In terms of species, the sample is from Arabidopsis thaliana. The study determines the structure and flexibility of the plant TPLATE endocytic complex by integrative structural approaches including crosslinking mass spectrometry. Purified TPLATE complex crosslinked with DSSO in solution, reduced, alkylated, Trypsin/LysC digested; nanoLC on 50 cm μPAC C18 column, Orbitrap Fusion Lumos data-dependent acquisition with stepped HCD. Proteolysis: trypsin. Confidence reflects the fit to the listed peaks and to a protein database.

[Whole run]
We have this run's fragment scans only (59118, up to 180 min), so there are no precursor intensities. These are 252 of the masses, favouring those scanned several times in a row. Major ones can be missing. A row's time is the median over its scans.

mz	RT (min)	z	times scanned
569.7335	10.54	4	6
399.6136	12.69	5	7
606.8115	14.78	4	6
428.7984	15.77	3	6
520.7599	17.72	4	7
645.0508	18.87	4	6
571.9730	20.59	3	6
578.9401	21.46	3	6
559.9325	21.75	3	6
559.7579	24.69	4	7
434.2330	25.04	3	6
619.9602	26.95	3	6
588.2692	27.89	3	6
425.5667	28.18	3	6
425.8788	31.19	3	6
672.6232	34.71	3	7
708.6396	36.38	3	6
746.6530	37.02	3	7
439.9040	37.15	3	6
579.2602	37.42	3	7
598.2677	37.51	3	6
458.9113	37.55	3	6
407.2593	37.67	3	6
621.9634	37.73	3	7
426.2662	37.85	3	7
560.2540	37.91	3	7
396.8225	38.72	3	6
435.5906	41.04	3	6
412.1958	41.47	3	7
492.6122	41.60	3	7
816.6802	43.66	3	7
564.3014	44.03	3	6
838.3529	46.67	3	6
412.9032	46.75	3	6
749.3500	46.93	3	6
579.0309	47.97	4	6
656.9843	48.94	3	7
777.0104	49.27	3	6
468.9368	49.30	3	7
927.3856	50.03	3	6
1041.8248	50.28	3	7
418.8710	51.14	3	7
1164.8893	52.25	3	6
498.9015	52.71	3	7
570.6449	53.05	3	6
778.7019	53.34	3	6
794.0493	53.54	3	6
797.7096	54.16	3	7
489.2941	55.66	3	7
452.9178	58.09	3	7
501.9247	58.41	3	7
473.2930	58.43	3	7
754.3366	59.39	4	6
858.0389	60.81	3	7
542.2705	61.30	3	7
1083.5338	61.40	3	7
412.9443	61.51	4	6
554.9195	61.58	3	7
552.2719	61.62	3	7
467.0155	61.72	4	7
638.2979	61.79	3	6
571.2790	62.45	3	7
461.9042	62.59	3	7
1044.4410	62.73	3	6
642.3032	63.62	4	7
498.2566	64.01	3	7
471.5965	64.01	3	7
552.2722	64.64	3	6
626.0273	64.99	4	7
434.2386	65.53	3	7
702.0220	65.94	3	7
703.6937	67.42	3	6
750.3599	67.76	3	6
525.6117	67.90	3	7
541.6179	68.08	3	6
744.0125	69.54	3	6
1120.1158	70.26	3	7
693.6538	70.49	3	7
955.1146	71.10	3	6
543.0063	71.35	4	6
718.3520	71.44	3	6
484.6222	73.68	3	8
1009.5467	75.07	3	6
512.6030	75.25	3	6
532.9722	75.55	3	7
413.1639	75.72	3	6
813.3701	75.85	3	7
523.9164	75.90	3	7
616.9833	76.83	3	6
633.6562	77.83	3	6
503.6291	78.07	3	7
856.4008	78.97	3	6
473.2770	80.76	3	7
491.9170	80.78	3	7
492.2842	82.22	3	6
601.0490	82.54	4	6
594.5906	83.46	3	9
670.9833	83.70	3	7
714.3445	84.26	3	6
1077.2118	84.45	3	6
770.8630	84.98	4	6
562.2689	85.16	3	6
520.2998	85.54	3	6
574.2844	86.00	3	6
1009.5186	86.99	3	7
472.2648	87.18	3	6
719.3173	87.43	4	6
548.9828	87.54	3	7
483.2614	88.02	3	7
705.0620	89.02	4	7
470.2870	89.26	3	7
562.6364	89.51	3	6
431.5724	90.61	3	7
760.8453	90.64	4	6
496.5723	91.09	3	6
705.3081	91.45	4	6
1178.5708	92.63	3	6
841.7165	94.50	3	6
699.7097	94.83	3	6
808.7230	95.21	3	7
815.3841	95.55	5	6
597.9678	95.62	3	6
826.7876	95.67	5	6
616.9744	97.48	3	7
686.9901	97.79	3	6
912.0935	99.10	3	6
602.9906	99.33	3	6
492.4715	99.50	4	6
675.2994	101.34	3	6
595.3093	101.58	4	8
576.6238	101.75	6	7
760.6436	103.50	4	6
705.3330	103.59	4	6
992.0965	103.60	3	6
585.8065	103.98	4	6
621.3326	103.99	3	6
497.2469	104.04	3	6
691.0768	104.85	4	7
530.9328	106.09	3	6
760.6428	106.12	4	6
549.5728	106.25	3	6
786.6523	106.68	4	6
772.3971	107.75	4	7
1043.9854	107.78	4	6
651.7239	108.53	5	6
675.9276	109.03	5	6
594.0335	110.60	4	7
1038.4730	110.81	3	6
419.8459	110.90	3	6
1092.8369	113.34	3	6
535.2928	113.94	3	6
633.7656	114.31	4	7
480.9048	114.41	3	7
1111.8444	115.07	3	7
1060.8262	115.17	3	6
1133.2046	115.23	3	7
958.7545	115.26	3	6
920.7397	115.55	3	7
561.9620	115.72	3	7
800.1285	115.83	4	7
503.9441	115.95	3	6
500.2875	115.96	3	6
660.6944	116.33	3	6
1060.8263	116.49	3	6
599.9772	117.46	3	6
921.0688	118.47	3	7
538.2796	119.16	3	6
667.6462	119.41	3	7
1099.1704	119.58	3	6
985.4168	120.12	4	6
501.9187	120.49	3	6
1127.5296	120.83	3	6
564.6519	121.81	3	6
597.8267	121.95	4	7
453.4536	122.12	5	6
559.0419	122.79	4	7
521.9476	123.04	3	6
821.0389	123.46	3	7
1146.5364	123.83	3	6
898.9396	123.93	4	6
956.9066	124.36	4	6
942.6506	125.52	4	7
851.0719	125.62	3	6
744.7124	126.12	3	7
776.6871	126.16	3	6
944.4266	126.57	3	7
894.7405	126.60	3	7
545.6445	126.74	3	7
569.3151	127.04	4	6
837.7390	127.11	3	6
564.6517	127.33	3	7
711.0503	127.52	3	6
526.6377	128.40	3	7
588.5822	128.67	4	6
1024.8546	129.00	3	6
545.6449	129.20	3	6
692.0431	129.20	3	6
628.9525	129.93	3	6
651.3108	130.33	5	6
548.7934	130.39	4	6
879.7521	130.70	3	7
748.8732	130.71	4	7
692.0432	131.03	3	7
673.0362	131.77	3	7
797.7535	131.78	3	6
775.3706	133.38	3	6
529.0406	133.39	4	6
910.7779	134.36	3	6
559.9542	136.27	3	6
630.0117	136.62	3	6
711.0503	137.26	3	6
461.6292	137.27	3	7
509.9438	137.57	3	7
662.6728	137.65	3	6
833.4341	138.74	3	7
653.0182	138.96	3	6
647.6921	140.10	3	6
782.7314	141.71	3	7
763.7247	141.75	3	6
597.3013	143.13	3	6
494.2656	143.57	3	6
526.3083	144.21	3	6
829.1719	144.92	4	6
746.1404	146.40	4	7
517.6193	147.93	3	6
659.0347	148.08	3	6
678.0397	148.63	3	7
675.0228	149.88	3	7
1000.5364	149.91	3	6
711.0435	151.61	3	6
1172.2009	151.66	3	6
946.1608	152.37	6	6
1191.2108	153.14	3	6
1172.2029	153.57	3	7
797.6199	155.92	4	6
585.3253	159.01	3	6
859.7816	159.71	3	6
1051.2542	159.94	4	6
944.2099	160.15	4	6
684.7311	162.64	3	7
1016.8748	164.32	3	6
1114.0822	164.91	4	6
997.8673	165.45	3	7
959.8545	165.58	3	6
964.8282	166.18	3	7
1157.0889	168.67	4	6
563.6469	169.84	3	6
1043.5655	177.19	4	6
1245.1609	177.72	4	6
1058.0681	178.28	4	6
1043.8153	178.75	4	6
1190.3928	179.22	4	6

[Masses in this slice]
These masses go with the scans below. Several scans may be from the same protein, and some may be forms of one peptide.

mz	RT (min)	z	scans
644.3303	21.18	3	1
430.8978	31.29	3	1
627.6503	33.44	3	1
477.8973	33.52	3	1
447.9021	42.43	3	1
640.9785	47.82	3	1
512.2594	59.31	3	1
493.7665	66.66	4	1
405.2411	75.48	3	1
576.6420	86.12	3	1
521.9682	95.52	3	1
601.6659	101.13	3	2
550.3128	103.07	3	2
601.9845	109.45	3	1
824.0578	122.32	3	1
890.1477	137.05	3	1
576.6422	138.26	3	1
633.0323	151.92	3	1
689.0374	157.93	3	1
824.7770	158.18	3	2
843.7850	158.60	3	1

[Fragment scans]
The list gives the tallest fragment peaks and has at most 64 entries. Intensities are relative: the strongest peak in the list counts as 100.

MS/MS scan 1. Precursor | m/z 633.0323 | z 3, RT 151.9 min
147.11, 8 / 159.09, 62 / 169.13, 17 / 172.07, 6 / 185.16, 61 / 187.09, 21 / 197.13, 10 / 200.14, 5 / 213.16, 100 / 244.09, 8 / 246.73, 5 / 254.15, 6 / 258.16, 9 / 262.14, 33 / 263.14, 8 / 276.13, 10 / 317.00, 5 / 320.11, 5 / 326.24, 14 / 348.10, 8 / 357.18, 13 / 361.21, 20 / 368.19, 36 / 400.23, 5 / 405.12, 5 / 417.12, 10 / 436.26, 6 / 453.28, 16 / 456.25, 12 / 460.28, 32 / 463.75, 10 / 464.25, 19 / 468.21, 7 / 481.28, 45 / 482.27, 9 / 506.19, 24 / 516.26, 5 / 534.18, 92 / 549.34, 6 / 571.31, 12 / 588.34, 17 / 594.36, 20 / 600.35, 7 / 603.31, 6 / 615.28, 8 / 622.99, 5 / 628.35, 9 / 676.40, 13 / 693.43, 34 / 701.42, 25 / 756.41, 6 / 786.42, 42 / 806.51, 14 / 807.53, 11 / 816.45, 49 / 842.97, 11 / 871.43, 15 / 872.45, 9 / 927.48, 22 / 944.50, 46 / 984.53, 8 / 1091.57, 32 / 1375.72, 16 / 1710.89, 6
What each peak is:
y1: 147.11
y2: 262.14
y3: 361.21
y4: 460.28
y5: 588.34
y6: 701.42
y7: 816.45
y8: 944.50
y9: 1091.57
y12: 1375.72
y14^2: 786.42
y15^2: 842.97
b2: 213.16
b3: 326.24
b7: 693.43
b8: 806.51
y5-NH3: 571.31
y8-NH3: 927.48
y8-H2O^2: 463.75
b7-NH3: 676.40
a2: 185.16
internal PV-CO: 169.13
internal GN: 172.07
internal PV: 197.13
internal QD: 244.09
internal PVG: 254.15
internal FQ: 276.13
internal QDL: 357.18
internal PVGN: 368.19
internal DLQV: 456.25
internal PVGNI: 481.28
internal PVGNIF: 628.35
Candidate: LVIPVGNIFQDLQVVDK, confident
Source protein: Protein-L-isoaspartate O-methyltransferase (AN1_LOCUS15174, A0A654FDX5)

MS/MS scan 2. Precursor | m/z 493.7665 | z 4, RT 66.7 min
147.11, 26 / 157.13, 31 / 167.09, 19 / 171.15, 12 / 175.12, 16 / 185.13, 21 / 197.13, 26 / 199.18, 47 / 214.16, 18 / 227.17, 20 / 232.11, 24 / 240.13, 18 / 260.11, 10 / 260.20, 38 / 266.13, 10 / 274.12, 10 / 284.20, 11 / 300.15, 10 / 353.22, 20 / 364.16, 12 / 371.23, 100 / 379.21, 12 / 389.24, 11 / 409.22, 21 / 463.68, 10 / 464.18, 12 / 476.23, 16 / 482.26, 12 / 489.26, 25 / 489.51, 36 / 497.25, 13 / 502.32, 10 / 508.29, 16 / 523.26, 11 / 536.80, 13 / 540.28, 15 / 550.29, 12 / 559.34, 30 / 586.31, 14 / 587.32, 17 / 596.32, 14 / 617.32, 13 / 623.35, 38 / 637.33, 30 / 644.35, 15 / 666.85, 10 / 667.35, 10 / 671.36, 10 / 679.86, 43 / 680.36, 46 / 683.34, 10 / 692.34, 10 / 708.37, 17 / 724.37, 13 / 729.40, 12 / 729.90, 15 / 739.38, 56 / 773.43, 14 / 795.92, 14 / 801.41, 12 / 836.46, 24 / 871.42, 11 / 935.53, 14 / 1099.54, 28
What each peak is:
y1: 147.11
y2: 260.20
y3: 389.24
y5: 623.35
y7: 836.46
y8: 935.53
y9^2: 536.80
y10^2: 587.32
y11^2: 644.35
y12^2: 679.86
y13^2: 729.40
y3-H2O: 371.23
y4-H2O: 508.29
b4-H2O: 497.25
b5-H2O: 596.32
b6-H2O: 667.35
a2: 214.16
parent-H2O^4: 489.26
parent-NH3^4: 489.51
internal VP: 197.13
internal LL-CO: 199.18
internal LL: 227.17
internal C[+57.0215]V-CO: 232.11
internal C[+57.0215]V: 260.11
internal LC[+57.0215]: 274.12
internal PHE: 364.16
y12^2 13C: 680.36
y13^2 13C: 729.90
Candidate: QLLC[+57.0215]VANTHVNVPHELK, confident
Source protein: Carbon catabolite repressor protein 4 homolog 1 (CCR4-1, Q8W0Z9)

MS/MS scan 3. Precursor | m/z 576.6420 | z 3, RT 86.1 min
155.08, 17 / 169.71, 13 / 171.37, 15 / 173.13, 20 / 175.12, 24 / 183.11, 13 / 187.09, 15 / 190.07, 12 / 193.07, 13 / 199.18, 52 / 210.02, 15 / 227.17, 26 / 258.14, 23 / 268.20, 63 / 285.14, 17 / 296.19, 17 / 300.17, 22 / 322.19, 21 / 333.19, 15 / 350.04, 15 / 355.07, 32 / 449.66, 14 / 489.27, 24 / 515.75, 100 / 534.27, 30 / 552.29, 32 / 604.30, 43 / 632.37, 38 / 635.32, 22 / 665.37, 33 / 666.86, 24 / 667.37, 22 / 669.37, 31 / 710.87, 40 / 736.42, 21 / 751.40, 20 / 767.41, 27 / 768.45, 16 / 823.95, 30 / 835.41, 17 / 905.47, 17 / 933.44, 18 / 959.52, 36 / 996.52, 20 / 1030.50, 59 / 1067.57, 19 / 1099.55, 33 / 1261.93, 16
What each peak is:
y1: 175.12
y5: 489.27
y6: 604.30
y9: 905.47
b2: 285.14
b5: 552.29
b6: 665.37
b6^2: 333.19
b7: 736.42
Candidate: HFPGILASTSIDGGSIR, confident
Source protein: Protein MEI2-like 4 (ML4, Q9LYN7)

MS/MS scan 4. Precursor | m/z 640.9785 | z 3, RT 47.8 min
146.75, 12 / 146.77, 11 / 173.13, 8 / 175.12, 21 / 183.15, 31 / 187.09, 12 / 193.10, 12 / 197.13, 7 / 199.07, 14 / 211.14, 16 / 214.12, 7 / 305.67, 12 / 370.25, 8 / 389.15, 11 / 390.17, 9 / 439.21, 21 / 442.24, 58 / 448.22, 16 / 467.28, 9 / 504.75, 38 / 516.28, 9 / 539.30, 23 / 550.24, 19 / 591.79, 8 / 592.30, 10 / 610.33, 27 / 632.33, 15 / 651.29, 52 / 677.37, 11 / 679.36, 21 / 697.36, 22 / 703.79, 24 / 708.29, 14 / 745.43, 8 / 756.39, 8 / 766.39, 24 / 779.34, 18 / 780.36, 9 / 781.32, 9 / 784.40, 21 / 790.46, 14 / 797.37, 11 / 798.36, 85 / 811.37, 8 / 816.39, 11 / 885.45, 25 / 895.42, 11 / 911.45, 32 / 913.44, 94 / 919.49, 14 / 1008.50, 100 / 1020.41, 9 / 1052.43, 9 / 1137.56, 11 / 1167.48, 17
What each peak is:
y1: 175.12
y4: 550.24
y5: 651.29
y6: 798.36
y7: 911.45
y8: 1008.50
y8^2: 504.75
b3: 442.24
b4: 539.30
b5: 610.33
b5^2: 305.67
b6: 697.36
b7: 784.40
b8: 913.44
b6-H2O: 679.36
b7-H2O: 766.39
b8-H2O^2: 448.22
a8: 885.45
internal PL-CO: 183.15
internal PL: 211.14
Candidate: [+57.0215]-RLDPASSEPLFTNC[+57.0215]TR, leaning
Source protein: Carbon catabolite repressor protein 4 homolog 1 (CCR4-1, Q8W0Z9), if the peptide is right

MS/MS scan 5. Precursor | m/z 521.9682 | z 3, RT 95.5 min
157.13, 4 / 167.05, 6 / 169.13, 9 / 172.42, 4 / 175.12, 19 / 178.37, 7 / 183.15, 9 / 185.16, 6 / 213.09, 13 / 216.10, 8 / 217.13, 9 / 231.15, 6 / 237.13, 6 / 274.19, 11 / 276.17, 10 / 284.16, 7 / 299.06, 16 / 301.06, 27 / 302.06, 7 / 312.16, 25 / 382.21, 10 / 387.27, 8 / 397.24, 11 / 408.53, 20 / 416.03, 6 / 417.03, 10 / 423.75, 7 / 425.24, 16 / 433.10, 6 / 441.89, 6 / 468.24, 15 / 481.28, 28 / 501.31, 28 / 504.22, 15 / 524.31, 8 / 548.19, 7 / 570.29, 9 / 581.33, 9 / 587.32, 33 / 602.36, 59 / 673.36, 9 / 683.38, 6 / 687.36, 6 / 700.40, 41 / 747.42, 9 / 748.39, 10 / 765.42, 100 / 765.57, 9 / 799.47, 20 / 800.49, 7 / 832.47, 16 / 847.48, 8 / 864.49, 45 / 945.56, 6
What each peak is:
y1: 175.12
y2: 274.19
y3: 387.27
y4: 501.31
y5: 602.36
y6: 765.42
y7: 864.49
b2: 276.17
b5: 587.32
b6: 700.40
b7: 799.47
y6-H2O: 747.42
y6-NH3: 748.39
y7-H2O^2: 423.75
b5-NH3: 570.29
internal PD: 213.09
internal TN: 216.10
internal PDV: 312.16
internal PDVI: 425.24
internal PDVIV: 524.31
internal PDVIVY: 687.36
Candidate: FKPDVIVYTNLVR, confident
Source protein: hypothetical protein (AT9943_LOCUS1755, A0A7G2DWS4)

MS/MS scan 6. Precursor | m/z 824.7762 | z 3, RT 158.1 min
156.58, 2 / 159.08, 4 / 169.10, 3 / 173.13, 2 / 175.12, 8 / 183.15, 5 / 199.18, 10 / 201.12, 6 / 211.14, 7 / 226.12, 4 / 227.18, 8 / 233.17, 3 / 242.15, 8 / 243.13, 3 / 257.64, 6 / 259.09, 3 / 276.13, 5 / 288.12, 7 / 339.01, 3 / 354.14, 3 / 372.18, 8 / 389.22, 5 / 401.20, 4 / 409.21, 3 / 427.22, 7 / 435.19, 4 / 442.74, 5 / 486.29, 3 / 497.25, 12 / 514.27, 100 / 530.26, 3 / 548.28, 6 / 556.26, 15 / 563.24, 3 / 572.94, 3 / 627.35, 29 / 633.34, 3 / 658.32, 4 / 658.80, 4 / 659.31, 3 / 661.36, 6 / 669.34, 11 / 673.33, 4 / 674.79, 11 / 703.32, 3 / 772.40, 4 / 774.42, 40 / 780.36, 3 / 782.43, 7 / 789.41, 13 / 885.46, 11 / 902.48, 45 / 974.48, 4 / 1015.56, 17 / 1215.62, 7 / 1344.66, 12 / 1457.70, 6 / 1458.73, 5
What each peak is:
y1: 175.12
y4: 514.27
y4^2: 257.64
y5: 627.35
y6: 774.42
y7: 902.48
y8: 1015.56
b2: 227.18
b6: 661.36
b7: 789.41
b11: 1215.62
b12: 1344.66
y4-NH3: 497.25
y7-NH3: 885.46
a2: 199.18
internal SA: 159.08
internal LS-CO: 173.13
internal LP-CO: 183.15
internal LS: 201.12
internal LP: 211.14
internal QP: 226.12
internal IQ: 242.15
internal LE: 243.13
internal EE: 259.09
internal FQ: 276.13
internal SAE: 288.12
internal LEE: 372.18
internal IQF: 389.22
internal LSAE: 401.20
internal PSLE: 427.22
internal SAEF: 435.19
internal PSLEE: 556.26
internal PSLEEL: 669.34
Candidate: LLSAEFQPSLEELIQFLPQNR, confident
Source protein: DEAD-box ATP-dependent RNA helicase 12 (RH12, Q9M2E0)

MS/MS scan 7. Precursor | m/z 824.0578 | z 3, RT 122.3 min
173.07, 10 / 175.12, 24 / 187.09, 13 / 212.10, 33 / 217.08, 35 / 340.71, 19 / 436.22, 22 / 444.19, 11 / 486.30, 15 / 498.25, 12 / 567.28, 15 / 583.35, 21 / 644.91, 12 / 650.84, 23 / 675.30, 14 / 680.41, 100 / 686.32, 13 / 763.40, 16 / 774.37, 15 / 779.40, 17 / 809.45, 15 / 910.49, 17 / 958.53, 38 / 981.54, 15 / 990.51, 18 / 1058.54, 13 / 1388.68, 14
What each peak is:
y1: 175.12
y4: 486.30
y5: 583.35
y6: 680.41
y6^2: 340.71
y7: 809.45
y8: 910.49
y9: 981.54
b2: 217.08
b6-H2O: 675.30
b7-H2O: 774.37
internal PN: 212.10
Candidate: SEVEFTVPNC[+57.0215]YYATEPPPLTR, fairly confident
Source protein: Probable NOT transcription complex subunit VIP2 (VIP2, Q9FPW4)

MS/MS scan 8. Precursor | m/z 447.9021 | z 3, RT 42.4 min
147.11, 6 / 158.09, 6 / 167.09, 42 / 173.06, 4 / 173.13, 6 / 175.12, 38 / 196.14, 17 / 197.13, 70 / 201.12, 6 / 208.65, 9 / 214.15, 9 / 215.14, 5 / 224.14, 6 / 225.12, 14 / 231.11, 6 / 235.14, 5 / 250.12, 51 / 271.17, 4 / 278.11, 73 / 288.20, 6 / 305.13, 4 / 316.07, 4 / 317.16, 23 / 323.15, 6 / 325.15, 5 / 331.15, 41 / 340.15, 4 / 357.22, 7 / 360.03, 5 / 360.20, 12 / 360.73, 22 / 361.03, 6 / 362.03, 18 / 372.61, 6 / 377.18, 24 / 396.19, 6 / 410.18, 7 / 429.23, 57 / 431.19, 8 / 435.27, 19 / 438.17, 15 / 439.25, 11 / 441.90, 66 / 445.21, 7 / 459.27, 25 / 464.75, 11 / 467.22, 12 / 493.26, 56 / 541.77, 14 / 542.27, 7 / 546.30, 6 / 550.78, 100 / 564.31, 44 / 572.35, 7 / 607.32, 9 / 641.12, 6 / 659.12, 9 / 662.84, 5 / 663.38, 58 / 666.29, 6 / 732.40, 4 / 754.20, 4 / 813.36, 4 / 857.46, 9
What each peak is:
y1: 175.12
y2: 288.20
y3: 435.27
y4: 564.31
y5: 663.38
y6: 857.46
y6^2: 429.23
y7^2: 464.75
y8^2: 493.26
y9^2: 550.78
y10^2: 607.32
y1-NH3: 158.09
y2-NH3: 271.17
y4-H2O: 546.30
y9-H2O^2: 541.77
y9-NH3^2: 542.27
b2-H2O: 224.14
b2-NH3: 225.12
b3-NH3: 340.15
b4-H2O: 396.19
b5-H2O: 467.22
b6-H2O^2: 331.15
b8-H2O^2: 445.21
a2: 214.15
parent-H2O^3: 441.90
internal DG: 173.06
internal GAH[+57.0215]: 323.15
internal DGAH[+57.0215]: 438.17
Candidate: QLDGAH[+57.0215]VEFLR, fairly confident
Source protein: Phospho-2-dehydro-3-deoxyheptonate aldolase (At1g22410, Q9SK84) (or a close relative)

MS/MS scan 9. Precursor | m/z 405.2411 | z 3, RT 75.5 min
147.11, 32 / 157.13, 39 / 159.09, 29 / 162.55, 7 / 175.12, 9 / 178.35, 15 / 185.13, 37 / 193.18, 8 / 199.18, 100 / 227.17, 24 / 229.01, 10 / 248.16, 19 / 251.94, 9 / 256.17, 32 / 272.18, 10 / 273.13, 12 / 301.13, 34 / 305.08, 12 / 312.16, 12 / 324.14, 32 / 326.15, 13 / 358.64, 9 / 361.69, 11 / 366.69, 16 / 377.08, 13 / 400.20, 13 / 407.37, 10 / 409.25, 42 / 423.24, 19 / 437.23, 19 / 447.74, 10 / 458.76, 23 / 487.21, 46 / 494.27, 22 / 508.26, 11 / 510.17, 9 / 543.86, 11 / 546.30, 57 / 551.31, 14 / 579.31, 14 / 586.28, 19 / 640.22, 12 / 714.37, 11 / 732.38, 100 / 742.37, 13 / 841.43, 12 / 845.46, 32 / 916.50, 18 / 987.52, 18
What each peak is:
y1: 147.11
y3: 409.25
y4: 546.30
y5: 732.38
y5^2: 366.69
y6: 845.46
y6^2: 423.24
y7: 916.50
y7^2: 458.76
y8: 987.52
y8^2: 494.27
b2: 227.17
a2: 199.18
internal IA-CO: 157.13
internal IA: 185.13
internal IAA: 256.17
internal HY-CO: 273.13
internal HY: 301.13
internal WH: 324.14
internal HYV: 400.20
internal IWH: 437.23
internal WHY: 487.21
internal WHYV: 586.28
immonium W: 159.09
Candidate: IIAAIWHYVK, confident
Source protein: SWI/SNF complex component SNF12 homolog (At5g14170, Q9FMT4)

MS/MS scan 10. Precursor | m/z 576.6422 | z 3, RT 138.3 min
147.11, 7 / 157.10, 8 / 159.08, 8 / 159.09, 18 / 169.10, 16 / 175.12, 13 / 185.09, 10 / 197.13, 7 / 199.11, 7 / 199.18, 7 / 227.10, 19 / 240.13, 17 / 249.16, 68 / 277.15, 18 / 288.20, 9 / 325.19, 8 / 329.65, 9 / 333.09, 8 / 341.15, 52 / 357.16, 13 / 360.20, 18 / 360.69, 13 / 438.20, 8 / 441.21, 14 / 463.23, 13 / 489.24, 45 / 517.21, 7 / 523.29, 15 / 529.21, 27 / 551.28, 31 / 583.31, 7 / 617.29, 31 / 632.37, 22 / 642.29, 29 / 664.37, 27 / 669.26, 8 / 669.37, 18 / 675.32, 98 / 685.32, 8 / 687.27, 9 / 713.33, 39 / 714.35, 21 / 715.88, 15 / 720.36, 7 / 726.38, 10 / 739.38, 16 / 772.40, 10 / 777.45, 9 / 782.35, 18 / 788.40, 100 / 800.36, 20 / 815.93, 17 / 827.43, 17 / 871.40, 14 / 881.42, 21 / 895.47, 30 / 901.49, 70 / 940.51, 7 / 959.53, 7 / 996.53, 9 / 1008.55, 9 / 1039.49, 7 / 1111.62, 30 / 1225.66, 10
What each peak is:
y1: 175.12
y3: 360.20
y4: 489.24
y5: 675.32
y6: 788.40
y7: 901.49
y9: 1111.62
y10: 1225.66
y12^2: 726.38
b2: 277.15
b5: 617.29
b6: 714.35
b7: 827.43
b8: 940.51
y5-NH3^2: 329.65
a2: 249.16
internal PE-CO: 199.11
internal PE: 227.10
internal NPL: 325.19
internal PEN: 341.15
internal PENP: 438.20
internal PENPL: 551.28
internal PENPLI: 664.37
immonium W: 159.09
Candidate: LYPENPLIIWENAR, confident
Source protein: SWI/SNF complex component SNF12 homolog (At5g14170, Q9FMT4)

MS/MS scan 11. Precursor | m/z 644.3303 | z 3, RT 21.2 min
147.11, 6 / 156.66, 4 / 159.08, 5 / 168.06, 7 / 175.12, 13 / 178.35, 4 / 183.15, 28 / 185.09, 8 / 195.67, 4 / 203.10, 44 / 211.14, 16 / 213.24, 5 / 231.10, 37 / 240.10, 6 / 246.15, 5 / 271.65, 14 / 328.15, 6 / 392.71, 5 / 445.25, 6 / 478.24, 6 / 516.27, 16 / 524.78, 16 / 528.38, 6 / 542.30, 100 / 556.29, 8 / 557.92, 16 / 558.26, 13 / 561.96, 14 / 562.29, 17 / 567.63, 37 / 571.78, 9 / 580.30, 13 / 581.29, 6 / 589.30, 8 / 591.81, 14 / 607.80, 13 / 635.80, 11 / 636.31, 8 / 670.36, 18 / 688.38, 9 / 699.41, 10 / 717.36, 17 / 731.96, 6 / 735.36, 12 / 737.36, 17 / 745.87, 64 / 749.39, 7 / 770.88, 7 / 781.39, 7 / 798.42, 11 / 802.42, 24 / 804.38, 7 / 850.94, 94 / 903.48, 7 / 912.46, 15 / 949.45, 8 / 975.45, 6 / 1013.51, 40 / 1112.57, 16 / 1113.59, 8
What each peak is:
y1: 175.12
y2: 246.15
y4: 445.25
y5: 542.30
y5^2: 271.65
y6: 670.36
y7: 798.42
y8: 912.46
y9: 1013.51
y10: 1112.57
y13^2: 717.36
y14^2: 745.87
y15^2: 802.42
y16^2: 850.94
y16^3: 567.63
b2: 231.10
b3: 328.15
y7-NH3: 781.39
y14-NH3^2: 737.36
b14-NH3^2: 735.36
a2: 203.10
internal PI-CO: 183.15
internal PS: 185.09
internal PI: 211.14
internal PIGPSH: 589.30
internal PSHVTN: 636.31
Candidate: TEPIGPSHVTNQQPQAAR, confident
Source protein: GBF-interacting protein 1 (GIP1, Q8VZS6)

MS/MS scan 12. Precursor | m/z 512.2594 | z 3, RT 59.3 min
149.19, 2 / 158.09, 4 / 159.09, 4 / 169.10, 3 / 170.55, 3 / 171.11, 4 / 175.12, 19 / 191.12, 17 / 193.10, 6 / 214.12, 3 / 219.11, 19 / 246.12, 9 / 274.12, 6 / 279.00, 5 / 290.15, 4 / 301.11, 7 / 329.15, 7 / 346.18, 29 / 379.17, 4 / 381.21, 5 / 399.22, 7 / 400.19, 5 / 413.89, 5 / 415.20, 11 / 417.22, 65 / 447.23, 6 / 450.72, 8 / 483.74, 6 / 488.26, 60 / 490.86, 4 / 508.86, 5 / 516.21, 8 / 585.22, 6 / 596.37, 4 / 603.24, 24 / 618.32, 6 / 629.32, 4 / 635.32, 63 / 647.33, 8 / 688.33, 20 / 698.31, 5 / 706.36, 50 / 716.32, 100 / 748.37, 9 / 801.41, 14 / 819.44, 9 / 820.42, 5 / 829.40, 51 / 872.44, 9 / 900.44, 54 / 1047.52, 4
What each peak is:
y1: 175.12
y3: 346.18
y4: 417.22
y5: 488.26
y6: 635.32
y7: 706.36
b4: 516.21
b5: 603.24
b6: 716.32
b7: 829.40
b7^2: 415.20
b8: 900.44
b8^2: 450.72
b9: 1047.52
y1-NH3: 158.09
y3-NH3: 329.15
b5-H2O: 585.22
b6-H2O: 698.31
a6: 688.33
a7: 801.41
a8: 872.44
internal AF-CO: 191.12
internal AF: 219.11
internal AFA: 290.15
Candidate: REDDSLLAFAAGNR, confident
Source protein: Paired amphipathic helix protein Sin3-like 3 (SNL3, O48686)

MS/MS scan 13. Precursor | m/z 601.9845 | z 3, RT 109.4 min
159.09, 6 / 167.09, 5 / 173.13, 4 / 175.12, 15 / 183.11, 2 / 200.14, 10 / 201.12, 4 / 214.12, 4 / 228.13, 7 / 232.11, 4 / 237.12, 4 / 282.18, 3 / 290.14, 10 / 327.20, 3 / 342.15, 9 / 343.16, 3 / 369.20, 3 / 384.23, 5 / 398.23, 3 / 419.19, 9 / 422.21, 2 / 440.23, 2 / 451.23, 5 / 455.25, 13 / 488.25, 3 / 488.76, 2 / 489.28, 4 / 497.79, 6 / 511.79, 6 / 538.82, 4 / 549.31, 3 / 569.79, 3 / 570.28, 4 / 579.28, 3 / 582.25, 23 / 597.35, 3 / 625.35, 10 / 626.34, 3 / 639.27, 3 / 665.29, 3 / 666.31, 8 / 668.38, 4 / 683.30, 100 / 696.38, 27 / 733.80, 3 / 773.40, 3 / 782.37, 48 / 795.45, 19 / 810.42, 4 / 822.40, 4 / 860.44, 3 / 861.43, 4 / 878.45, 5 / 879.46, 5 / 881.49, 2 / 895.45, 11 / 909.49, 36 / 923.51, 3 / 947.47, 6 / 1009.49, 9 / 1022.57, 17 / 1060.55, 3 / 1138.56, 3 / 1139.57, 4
What each peak is:
y1: 175.12
y2: 290.14
y3: 419.19
y4: 582.25
y5: 683.30
y6: 782.37
y7: 895.45
y8: 1009.49
b3: 342.15
b6: 625.35
b7: 696.38
b8: 795.45
b8^2: 398.23
b9: 909.49
b10: 1022.57
b10^2: 511.79
y5-H2O: 665.29
a6: 597.35
a9: 881.49
internal VT-CO: 173.13
internal VT-H2O: 183.11
internal NL-CO: 200.14
internal VT: 201.12
internal VN: 214.12
internal NL: 228.13
internal VNL: 327.20
Candidate: FGHLGLAVNLVTYEDR, confident
Source protein: DEAD-box ATP-dependent RNA helicase 12 (RH12, Q9M2E0) (or a close relative)

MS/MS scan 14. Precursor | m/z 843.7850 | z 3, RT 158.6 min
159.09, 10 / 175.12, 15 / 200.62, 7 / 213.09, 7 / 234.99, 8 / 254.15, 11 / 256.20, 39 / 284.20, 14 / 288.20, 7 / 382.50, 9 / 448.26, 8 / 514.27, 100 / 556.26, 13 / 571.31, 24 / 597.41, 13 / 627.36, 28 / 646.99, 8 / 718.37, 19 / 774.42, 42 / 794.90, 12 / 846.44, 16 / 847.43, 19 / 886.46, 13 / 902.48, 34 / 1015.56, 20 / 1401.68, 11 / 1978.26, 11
Relative to scan 6, the neutral mass is about 57.03 Da heavier. The peaks in common include that scan's y1, y4, y5, y6, y7 and y8. Shifted by that mass: that scan's b2 to 284.20, b6 to 718.37, b7 to 846.44, b12 to 1401.68.
What each peak is:
y1: 175.12
y4: 514.27
y5: 627.36
y6: 774.42
y7: 902.48
y8: 1015.56
b2: 284.20
b5: 571.31
b6: 718.37
b7: 846.44
b12: 1401.68
a2: 256.20
internal PSLEE: 556.26
Candidate: [+57.0215]-LLSAEFQPSLEELIQFLPQNR, leaning
Source protein: DEAD-box ATP-dependent RNA helicase 12 (RH12, Q9M2E0), if the peptide is right

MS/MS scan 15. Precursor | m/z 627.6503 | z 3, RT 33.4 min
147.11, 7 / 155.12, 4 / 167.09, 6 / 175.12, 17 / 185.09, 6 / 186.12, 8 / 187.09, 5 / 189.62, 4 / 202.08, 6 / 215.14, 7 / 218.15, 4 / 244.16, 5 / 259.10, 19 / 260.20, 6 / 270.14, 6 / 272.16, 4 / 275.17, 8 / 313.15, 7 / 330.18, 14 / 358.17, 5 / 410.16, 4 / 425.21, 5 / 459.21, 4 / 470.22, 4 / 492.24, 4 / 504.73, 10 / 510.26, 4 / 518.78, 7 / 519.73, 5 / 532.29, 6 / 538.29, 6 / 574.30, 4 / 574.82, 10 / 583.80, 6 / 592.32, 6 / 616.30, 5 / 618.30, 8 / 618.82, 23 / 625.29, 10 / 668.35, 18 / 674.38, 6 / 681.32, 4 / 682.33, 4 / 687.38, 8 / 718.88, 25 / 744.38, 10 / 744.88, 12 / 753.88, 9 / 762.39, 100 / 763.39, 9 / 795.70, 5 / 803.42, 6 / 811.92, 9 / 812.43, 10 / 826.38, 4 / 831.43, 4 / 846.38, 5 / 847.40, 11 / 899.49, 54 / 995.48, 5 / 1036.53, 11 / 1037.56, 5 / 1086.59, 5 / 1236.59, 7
What each peak is:
y1: 175.12
y6: 674.38
y8: 899.49
y9: 1036.53
y9^2: 518.78
y11^2: 618.82
y12^2: 668.35
y13^2: 718.88
y14^2: 762.39
y15^2: 811.92
b3: 259.10
b4: 358.17
y9-NH3^2: 510.26
y10-H2O^2: 574.30
y14-NH3^2: 753.88
y15-NH3^2: 803.42
a4: 330.18
internal SN: 202.08
internal TVA: 272.16
y15^2 13C: 812.43
Candidate: GSNVSTVAEHPQGEILSR, fairly confident
Source protein: Protein MEI2-like 4 (ML4, Q9LYN7)

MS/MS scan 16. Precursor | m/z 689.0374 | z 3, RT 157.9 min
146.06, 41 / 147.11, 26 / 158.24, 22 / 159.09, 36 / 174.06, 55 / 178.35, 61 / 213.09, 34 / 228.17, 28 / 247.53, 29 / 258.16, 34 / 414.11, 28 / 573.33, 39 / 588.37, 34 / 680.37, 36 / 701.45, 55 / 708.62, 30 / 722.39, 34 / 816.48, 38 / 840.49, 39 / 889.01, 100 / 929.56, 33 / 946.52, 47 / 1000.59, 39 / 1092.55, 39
What each peak is:
y1: 147.11
y6: 588.37
y7: 701.45
y8: 816.48
y9: 929.56
y16^2: 840.49
y17^2: 889.01
y18^2: 946.52
b1: 174.06
a1: 146.06
internal DP: 213.09
Candidate: [+42.0106]-MDPTQISHLALDIGGTLIK, confident
Source protein: Pantothenate kinase 1 (PANK1, O80765)

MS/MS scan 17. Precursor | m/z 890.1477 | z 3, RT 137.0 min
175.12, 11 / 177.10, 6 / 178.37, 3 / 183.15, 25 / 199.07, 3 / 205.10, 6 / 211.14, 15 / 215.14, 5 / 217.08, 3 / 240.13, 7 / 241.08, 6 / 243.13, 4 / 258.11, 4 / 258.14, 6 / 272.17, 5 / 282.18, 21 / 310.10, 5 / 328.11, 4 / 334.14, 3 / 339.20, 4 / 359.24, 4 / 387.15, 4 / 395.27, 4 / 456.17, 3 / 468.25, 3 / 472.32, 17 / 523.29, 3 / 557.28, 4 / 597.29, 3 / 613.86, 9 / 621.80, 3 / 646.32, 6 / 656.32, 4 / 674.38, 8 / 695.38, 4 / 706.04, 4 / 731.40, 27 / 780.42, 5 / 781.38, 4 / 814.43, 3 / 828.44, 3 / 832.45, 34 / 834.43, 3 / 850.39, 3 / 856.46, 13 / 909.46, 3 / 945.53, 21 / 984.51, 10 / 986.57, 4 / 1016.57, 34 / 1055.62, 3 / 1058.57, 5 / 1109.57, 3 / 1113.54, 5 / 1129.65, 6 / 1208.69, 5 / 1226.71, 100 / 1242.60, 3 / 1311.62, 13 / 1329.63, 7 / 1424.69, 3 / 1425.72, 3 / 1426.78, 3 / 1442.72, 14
What each peak is:
y1: 175.12
y3: 359.24
y4: 472.32
y6: 674.38
y7: 731.40
y8: 832.45
y9: 945.53
y10: 1016.57
y11: 1129.65
y12: 1226.71
y12^2: 613.86
b2: 205.10
b3: 334.14
b6: 646.32
b8: 856.46
b9: 984.51
b10^2: 557.28
b11: 1242.60
b11^2: 621.80
b12: 1329.63
b13: 1442.72
y8-H2O: 814.43
b12-H2O: 1311.62
b12-H2O^2: 656.32
b13-H2O: 1424.69
a2: 177.10
internal PI-CO: 183.15
internal ES-H2O: 199.07
internal PI: 211.14
internal LT: 215.14
internal ES: 217.08
internal EK-H2O: 240.13
internal QE: 258.11
internal EK: 258.14
internal PIA: 282.18
internal PIQ: 339.20
internal QEE: 387.15
internal IPIA: 395.27
internal PIQE: 468.25
internal PSPIQ: 523.29
internal PIQEE: 597.29
Candidate: GFEKPSPIQEESIPIALTGSDILAR, confident
Source protein: DEAD-box ATP-dependent RNA helicase 12 (RH12, Q9M2E0) (or a close relative)

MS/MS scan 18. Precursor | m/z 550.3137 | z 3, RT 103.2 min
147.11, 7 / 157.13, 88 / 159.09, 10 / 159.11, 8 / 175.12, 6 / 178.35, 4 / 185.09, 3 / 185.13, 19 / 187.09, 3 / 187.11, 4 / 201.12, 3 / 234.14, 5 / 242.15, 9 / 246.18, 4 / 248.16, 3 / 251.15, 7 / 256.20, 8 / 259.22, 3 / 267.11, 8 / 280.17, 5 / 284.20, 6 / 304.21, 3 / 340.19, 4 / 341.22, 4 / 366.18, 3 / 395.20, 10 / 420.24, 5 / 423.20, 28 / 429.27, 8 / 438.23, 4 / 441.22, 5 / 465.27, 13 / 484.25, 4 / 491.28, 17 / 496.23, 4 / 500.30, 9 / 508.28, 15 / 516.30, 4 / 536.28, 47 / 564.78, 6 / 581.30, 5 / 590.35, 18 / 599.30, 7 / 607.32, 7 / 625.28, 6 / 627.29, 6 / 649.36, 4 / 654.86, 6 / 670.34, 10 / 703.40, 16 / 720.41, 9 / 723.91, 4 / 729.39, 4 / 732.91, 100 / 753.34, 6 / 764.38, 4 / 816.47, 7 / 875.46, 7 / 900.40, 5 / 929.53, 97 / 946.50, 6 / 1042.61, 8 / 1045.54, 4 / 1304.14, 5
What each peak is:
y1: 147.11
y2: 246.18
y4: 420.24
y5: 491.28
y6: 590.35
y9: 929.53
y9^2: 465.27
y10: 1042.61
y12^2: 654.86
y14^2: 732.91
b2: 185.13
b3: 242.15
b4: 341.22
b6: 607.32
b7: 720.41
b9: 946.50
y14-H2O^2: 723.91
a2: 157.13
internal SV-CO: 159.11
internal SV: 187.11
internal HI: 251.15
internal EH: 267.11
internal LVA: 284.20
internal IPE: 340.19
internal VEH: 366.18
internal GVEH: 423.20
Candidate: AIGVEHIPELVASSVK, confident
Source protein: Protein-L-isoaspartate O-methyltransferase (AN1_LOCUS15174, A0A654FDX5)

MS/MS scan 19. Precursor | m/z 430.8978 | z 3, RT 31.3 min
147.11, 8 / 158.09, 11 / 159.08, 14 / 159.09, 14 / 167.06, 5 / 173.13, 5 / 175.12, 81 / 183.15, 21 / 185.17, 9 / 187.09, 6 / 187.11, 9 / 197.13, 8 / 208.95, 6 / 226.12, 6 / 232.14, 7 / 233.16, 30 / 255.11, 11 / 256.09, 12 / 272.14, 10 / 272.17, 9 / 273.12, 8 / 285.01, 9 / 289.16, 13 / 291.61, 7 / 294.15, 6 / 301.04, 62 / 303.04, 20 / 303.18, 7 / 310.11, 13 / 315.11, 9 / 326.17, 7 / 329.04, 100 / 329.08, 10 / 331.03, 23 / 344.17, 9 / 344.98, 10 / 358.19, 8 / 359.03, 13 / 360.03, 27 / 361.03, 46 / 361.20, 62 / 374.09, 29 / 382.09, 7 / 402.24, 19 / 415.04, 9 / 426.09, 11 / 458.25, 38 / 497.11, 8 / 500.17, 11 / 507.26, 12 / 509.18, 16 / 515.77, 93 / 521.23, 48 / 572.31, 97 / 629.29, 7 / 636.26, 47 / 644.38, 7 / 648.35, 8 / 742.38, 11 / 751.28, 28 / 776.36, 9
What each peak is:
y1: 175.12
y2: 289.16
y3: 402.24
y5: 644.38
y7^2: 458.25
y8^2: 515.77
y9^2: 572.31
b6: 776.36
y1-NH3: 158.09
y2-NH3: 272.14
y6-NH3: 742.38
y8-NH3^2: 507.26
a2: 233.16
Candidate: FIDRDELINR, confident
Source protein: T23E23.25 (At1g24095, Q9LR85)

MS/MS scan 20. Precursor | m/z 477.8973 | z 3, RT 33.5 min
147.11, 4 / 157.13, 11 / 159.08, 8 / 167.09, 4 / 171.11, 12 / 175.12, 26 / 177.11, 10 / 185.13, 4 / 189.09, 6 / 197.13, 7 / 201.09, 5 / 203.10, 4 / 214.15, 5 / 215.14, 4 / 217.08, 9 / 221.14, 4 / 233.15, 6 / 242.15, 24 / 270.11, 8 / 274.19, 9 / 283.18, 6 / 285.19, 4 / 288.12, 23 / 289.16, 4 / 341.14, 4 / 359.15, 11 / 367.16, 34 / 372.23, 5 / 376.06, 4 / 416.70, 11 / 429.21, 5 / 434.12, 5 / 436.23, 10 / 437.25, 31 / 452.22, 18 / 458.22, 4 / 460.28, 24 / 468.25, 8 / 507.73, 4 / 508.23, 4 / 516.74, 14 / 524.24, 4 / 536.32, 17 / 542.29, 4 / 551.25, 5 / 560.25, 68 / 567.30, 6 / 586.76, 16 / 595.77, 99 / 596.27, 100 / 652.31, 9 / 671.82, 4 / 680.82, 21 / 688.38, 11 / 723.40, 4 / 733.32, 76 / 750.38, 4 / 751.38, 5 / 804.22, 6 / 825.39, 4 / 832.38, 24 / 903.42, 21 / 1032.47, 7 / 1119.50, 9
What each peak is:
y1: 175.12
y2: 289.16
y3: 436.23
y5: 733.32
y5^2: 367.16
y6: 832.38
y6^2: 416.70
y7: 903.42
y7^2: 452.22
y8: 1032.47
y8^2: 516.74
y9: 1119.50
y9^2: 560.25
y10^2: 595.77
y11^2: 652.31
y12^2: 680.82
b3: 242.15
y8-H2O^2: 507.73
y9-H2O^2: 551.25
y10-H2O^2: 586.76
y12-H2O^2: 671.82
a3: 214.15
internal LA-CO: 157.13
internal AS: 159.08
internal GL: 171.11
internal LA: 185.13
internal SE-CO: 189.09
internal EA: 201.09
internal SE: 217.08
internal ASE-H2O: 270.11
internal ASE: 288.12
internal ASEA: 359.15
y8-H2O^2 13C: 508.23
y10^2 13C: 596.27
Candidate: AGLASEAVHC[+57.0215]FNR, confident
Source protein: hypothetical protein (AT9943_LOCUS1755, A0A7G2DWS4)

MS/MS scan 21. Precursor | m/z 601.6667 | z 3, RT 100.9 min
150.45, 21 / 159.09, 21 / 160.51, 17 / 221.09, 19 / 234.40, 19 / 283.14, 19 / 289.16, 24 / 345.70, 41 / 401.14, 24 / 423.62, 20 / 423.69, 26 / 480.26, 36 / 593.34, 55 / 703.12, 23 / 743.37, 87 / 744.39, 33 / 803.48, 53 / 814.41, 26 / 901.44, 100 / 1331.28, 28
What each peak is:
y6: 743.37
y7: 814.41
y8: 901.44
b4: 480.26
b5: 593.34
b6^2: 345.70
b7: 803.48
Candidate: LTHQLPLVSAYSQFAK, fairly confident
Source protein: Carbon catabolite repressor protein 4 homolog 1 (CCR4-1, Q8W0Z9)

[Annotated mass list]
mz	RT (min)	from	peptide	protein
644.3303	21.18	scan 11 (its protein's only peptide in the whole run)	TEPIGPSHVTNQQPQAAR	GIP1 (rests on one peptide)
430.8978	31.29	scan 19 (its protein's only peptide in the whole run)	FIDRDELINR	T23E23.25 (Q9LR85) (rests on one peptide)
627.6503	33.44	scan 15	GSNVSTVAEHPQGEILSR	ML4
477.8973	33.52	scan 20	AGLASEAVHC[+57.0215]FNR	hypothetical protein (A0A7G2DWS4)
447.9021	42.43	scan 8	QLDGAH[+57.0215]VEFLR	Phospho-2-dehydro-3-deoxyheptonate aldolase (Q9SK84) (or a close relative)
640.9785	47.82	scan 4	[+57.0215]-RLDPASSEPLFTNC[+57.0215]TR (uncertain)	CCR4-1, if the peptide is right
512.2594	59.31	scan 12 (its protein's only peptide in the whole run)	REDDSLLAFAAGNR	SNL3 (rests on one peptide)
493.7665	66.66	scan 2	QLLC[+57.0215]VANTHVNVPHELK	CCR4-1
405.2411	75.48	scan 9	IIAAIWHYVK	At5g14170
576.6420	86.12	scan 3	HFPGILASTSIDGGSIR	ML4
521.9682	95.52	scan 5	FKPDVIVYTNLVR	hypothetical protein (A0A7G2DWS4)
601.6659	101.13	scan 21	LTHQLPLVSAYSQFAK	CCR4-1
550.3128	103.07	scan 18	AIGVEHIPELVASSVK	Protein-L-isoaspartate O-methyltransferase (A0A654FDX5)
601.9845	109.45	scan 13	FGHLGLAVNLVTYEDR	RH12 (or a close relative)
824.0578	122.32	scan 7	SEVEFTVPNC[+57.0215]YYATEPPPLTR	VIP2
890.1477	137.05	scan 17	GFEKPSPIQEESIPIALTGSDILAR	RH12 (or a close relative)
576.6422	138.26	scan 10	LYPENPLIIWENAR	At5g14170
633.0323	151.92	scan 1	LVIPVGNIFQDLQVVDK	Protein-L-isoaspartate O-methyltransferase (A0A654FDX5)
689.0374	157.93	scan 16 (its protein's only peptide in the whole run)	[+42.0106]-MDPTQISHLALDIGGTLIK	PANK1 (rests on one peptide)
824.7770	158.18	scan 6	LLSAEFQPSLEELIQFLPQNR	RH12
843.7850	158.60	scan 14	[+57.0215]-LLSAEFQPSLEELIQFLPQNR (uncertain)	RH12, if the peptide is right

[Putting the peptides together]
- Scans 1 and 18: 2 peptides of Protein-L-isoaspartate O-methyltransferase (AN1_LOCUS15174, A0A654FDX5). These scans cover residues 164-179 and 238-254 of its 292 residues.
- Scans 2 and 21: 2 peptides of Carbon catabolite repressor protein 4 homolog 1 (CCR4-1, Q8W0Z9). These scans cover residues 410-426 and 495-510 of its 602 residues. Scan 4 may belong here too.
- Scans 3 and 15: 2 peptides of Protein MEI2-like 4 (ML4, Q9LYN7). These scans cover residues 194-211 and 402-418 of its 907 residues.
- Scans 5 and 20: 2 peptides of hypothetical protein (AT9943_LOCUS1755, A0A7G2DWS4). These scans cover residues 198-210 and 250-262 of its 536 residues.
- Scans 6, 13 and 17: 3 peptides of DEAD-box ATP-dependent RNA helicase 12 (RH12, Q9M2E0). These scans cover residues 143-167, 278-298 and 455-470 of its 498 residues. 2 of the peptides could also come from a close relative. Scan 14 may belong here too.
- Scans 9 and 10: 2 peptides of SWI/SNF complex component SNF12 homolog (At5g14170, Q9FMT4). These scans cover residues 273-286 and 339-348 of its 534 residues.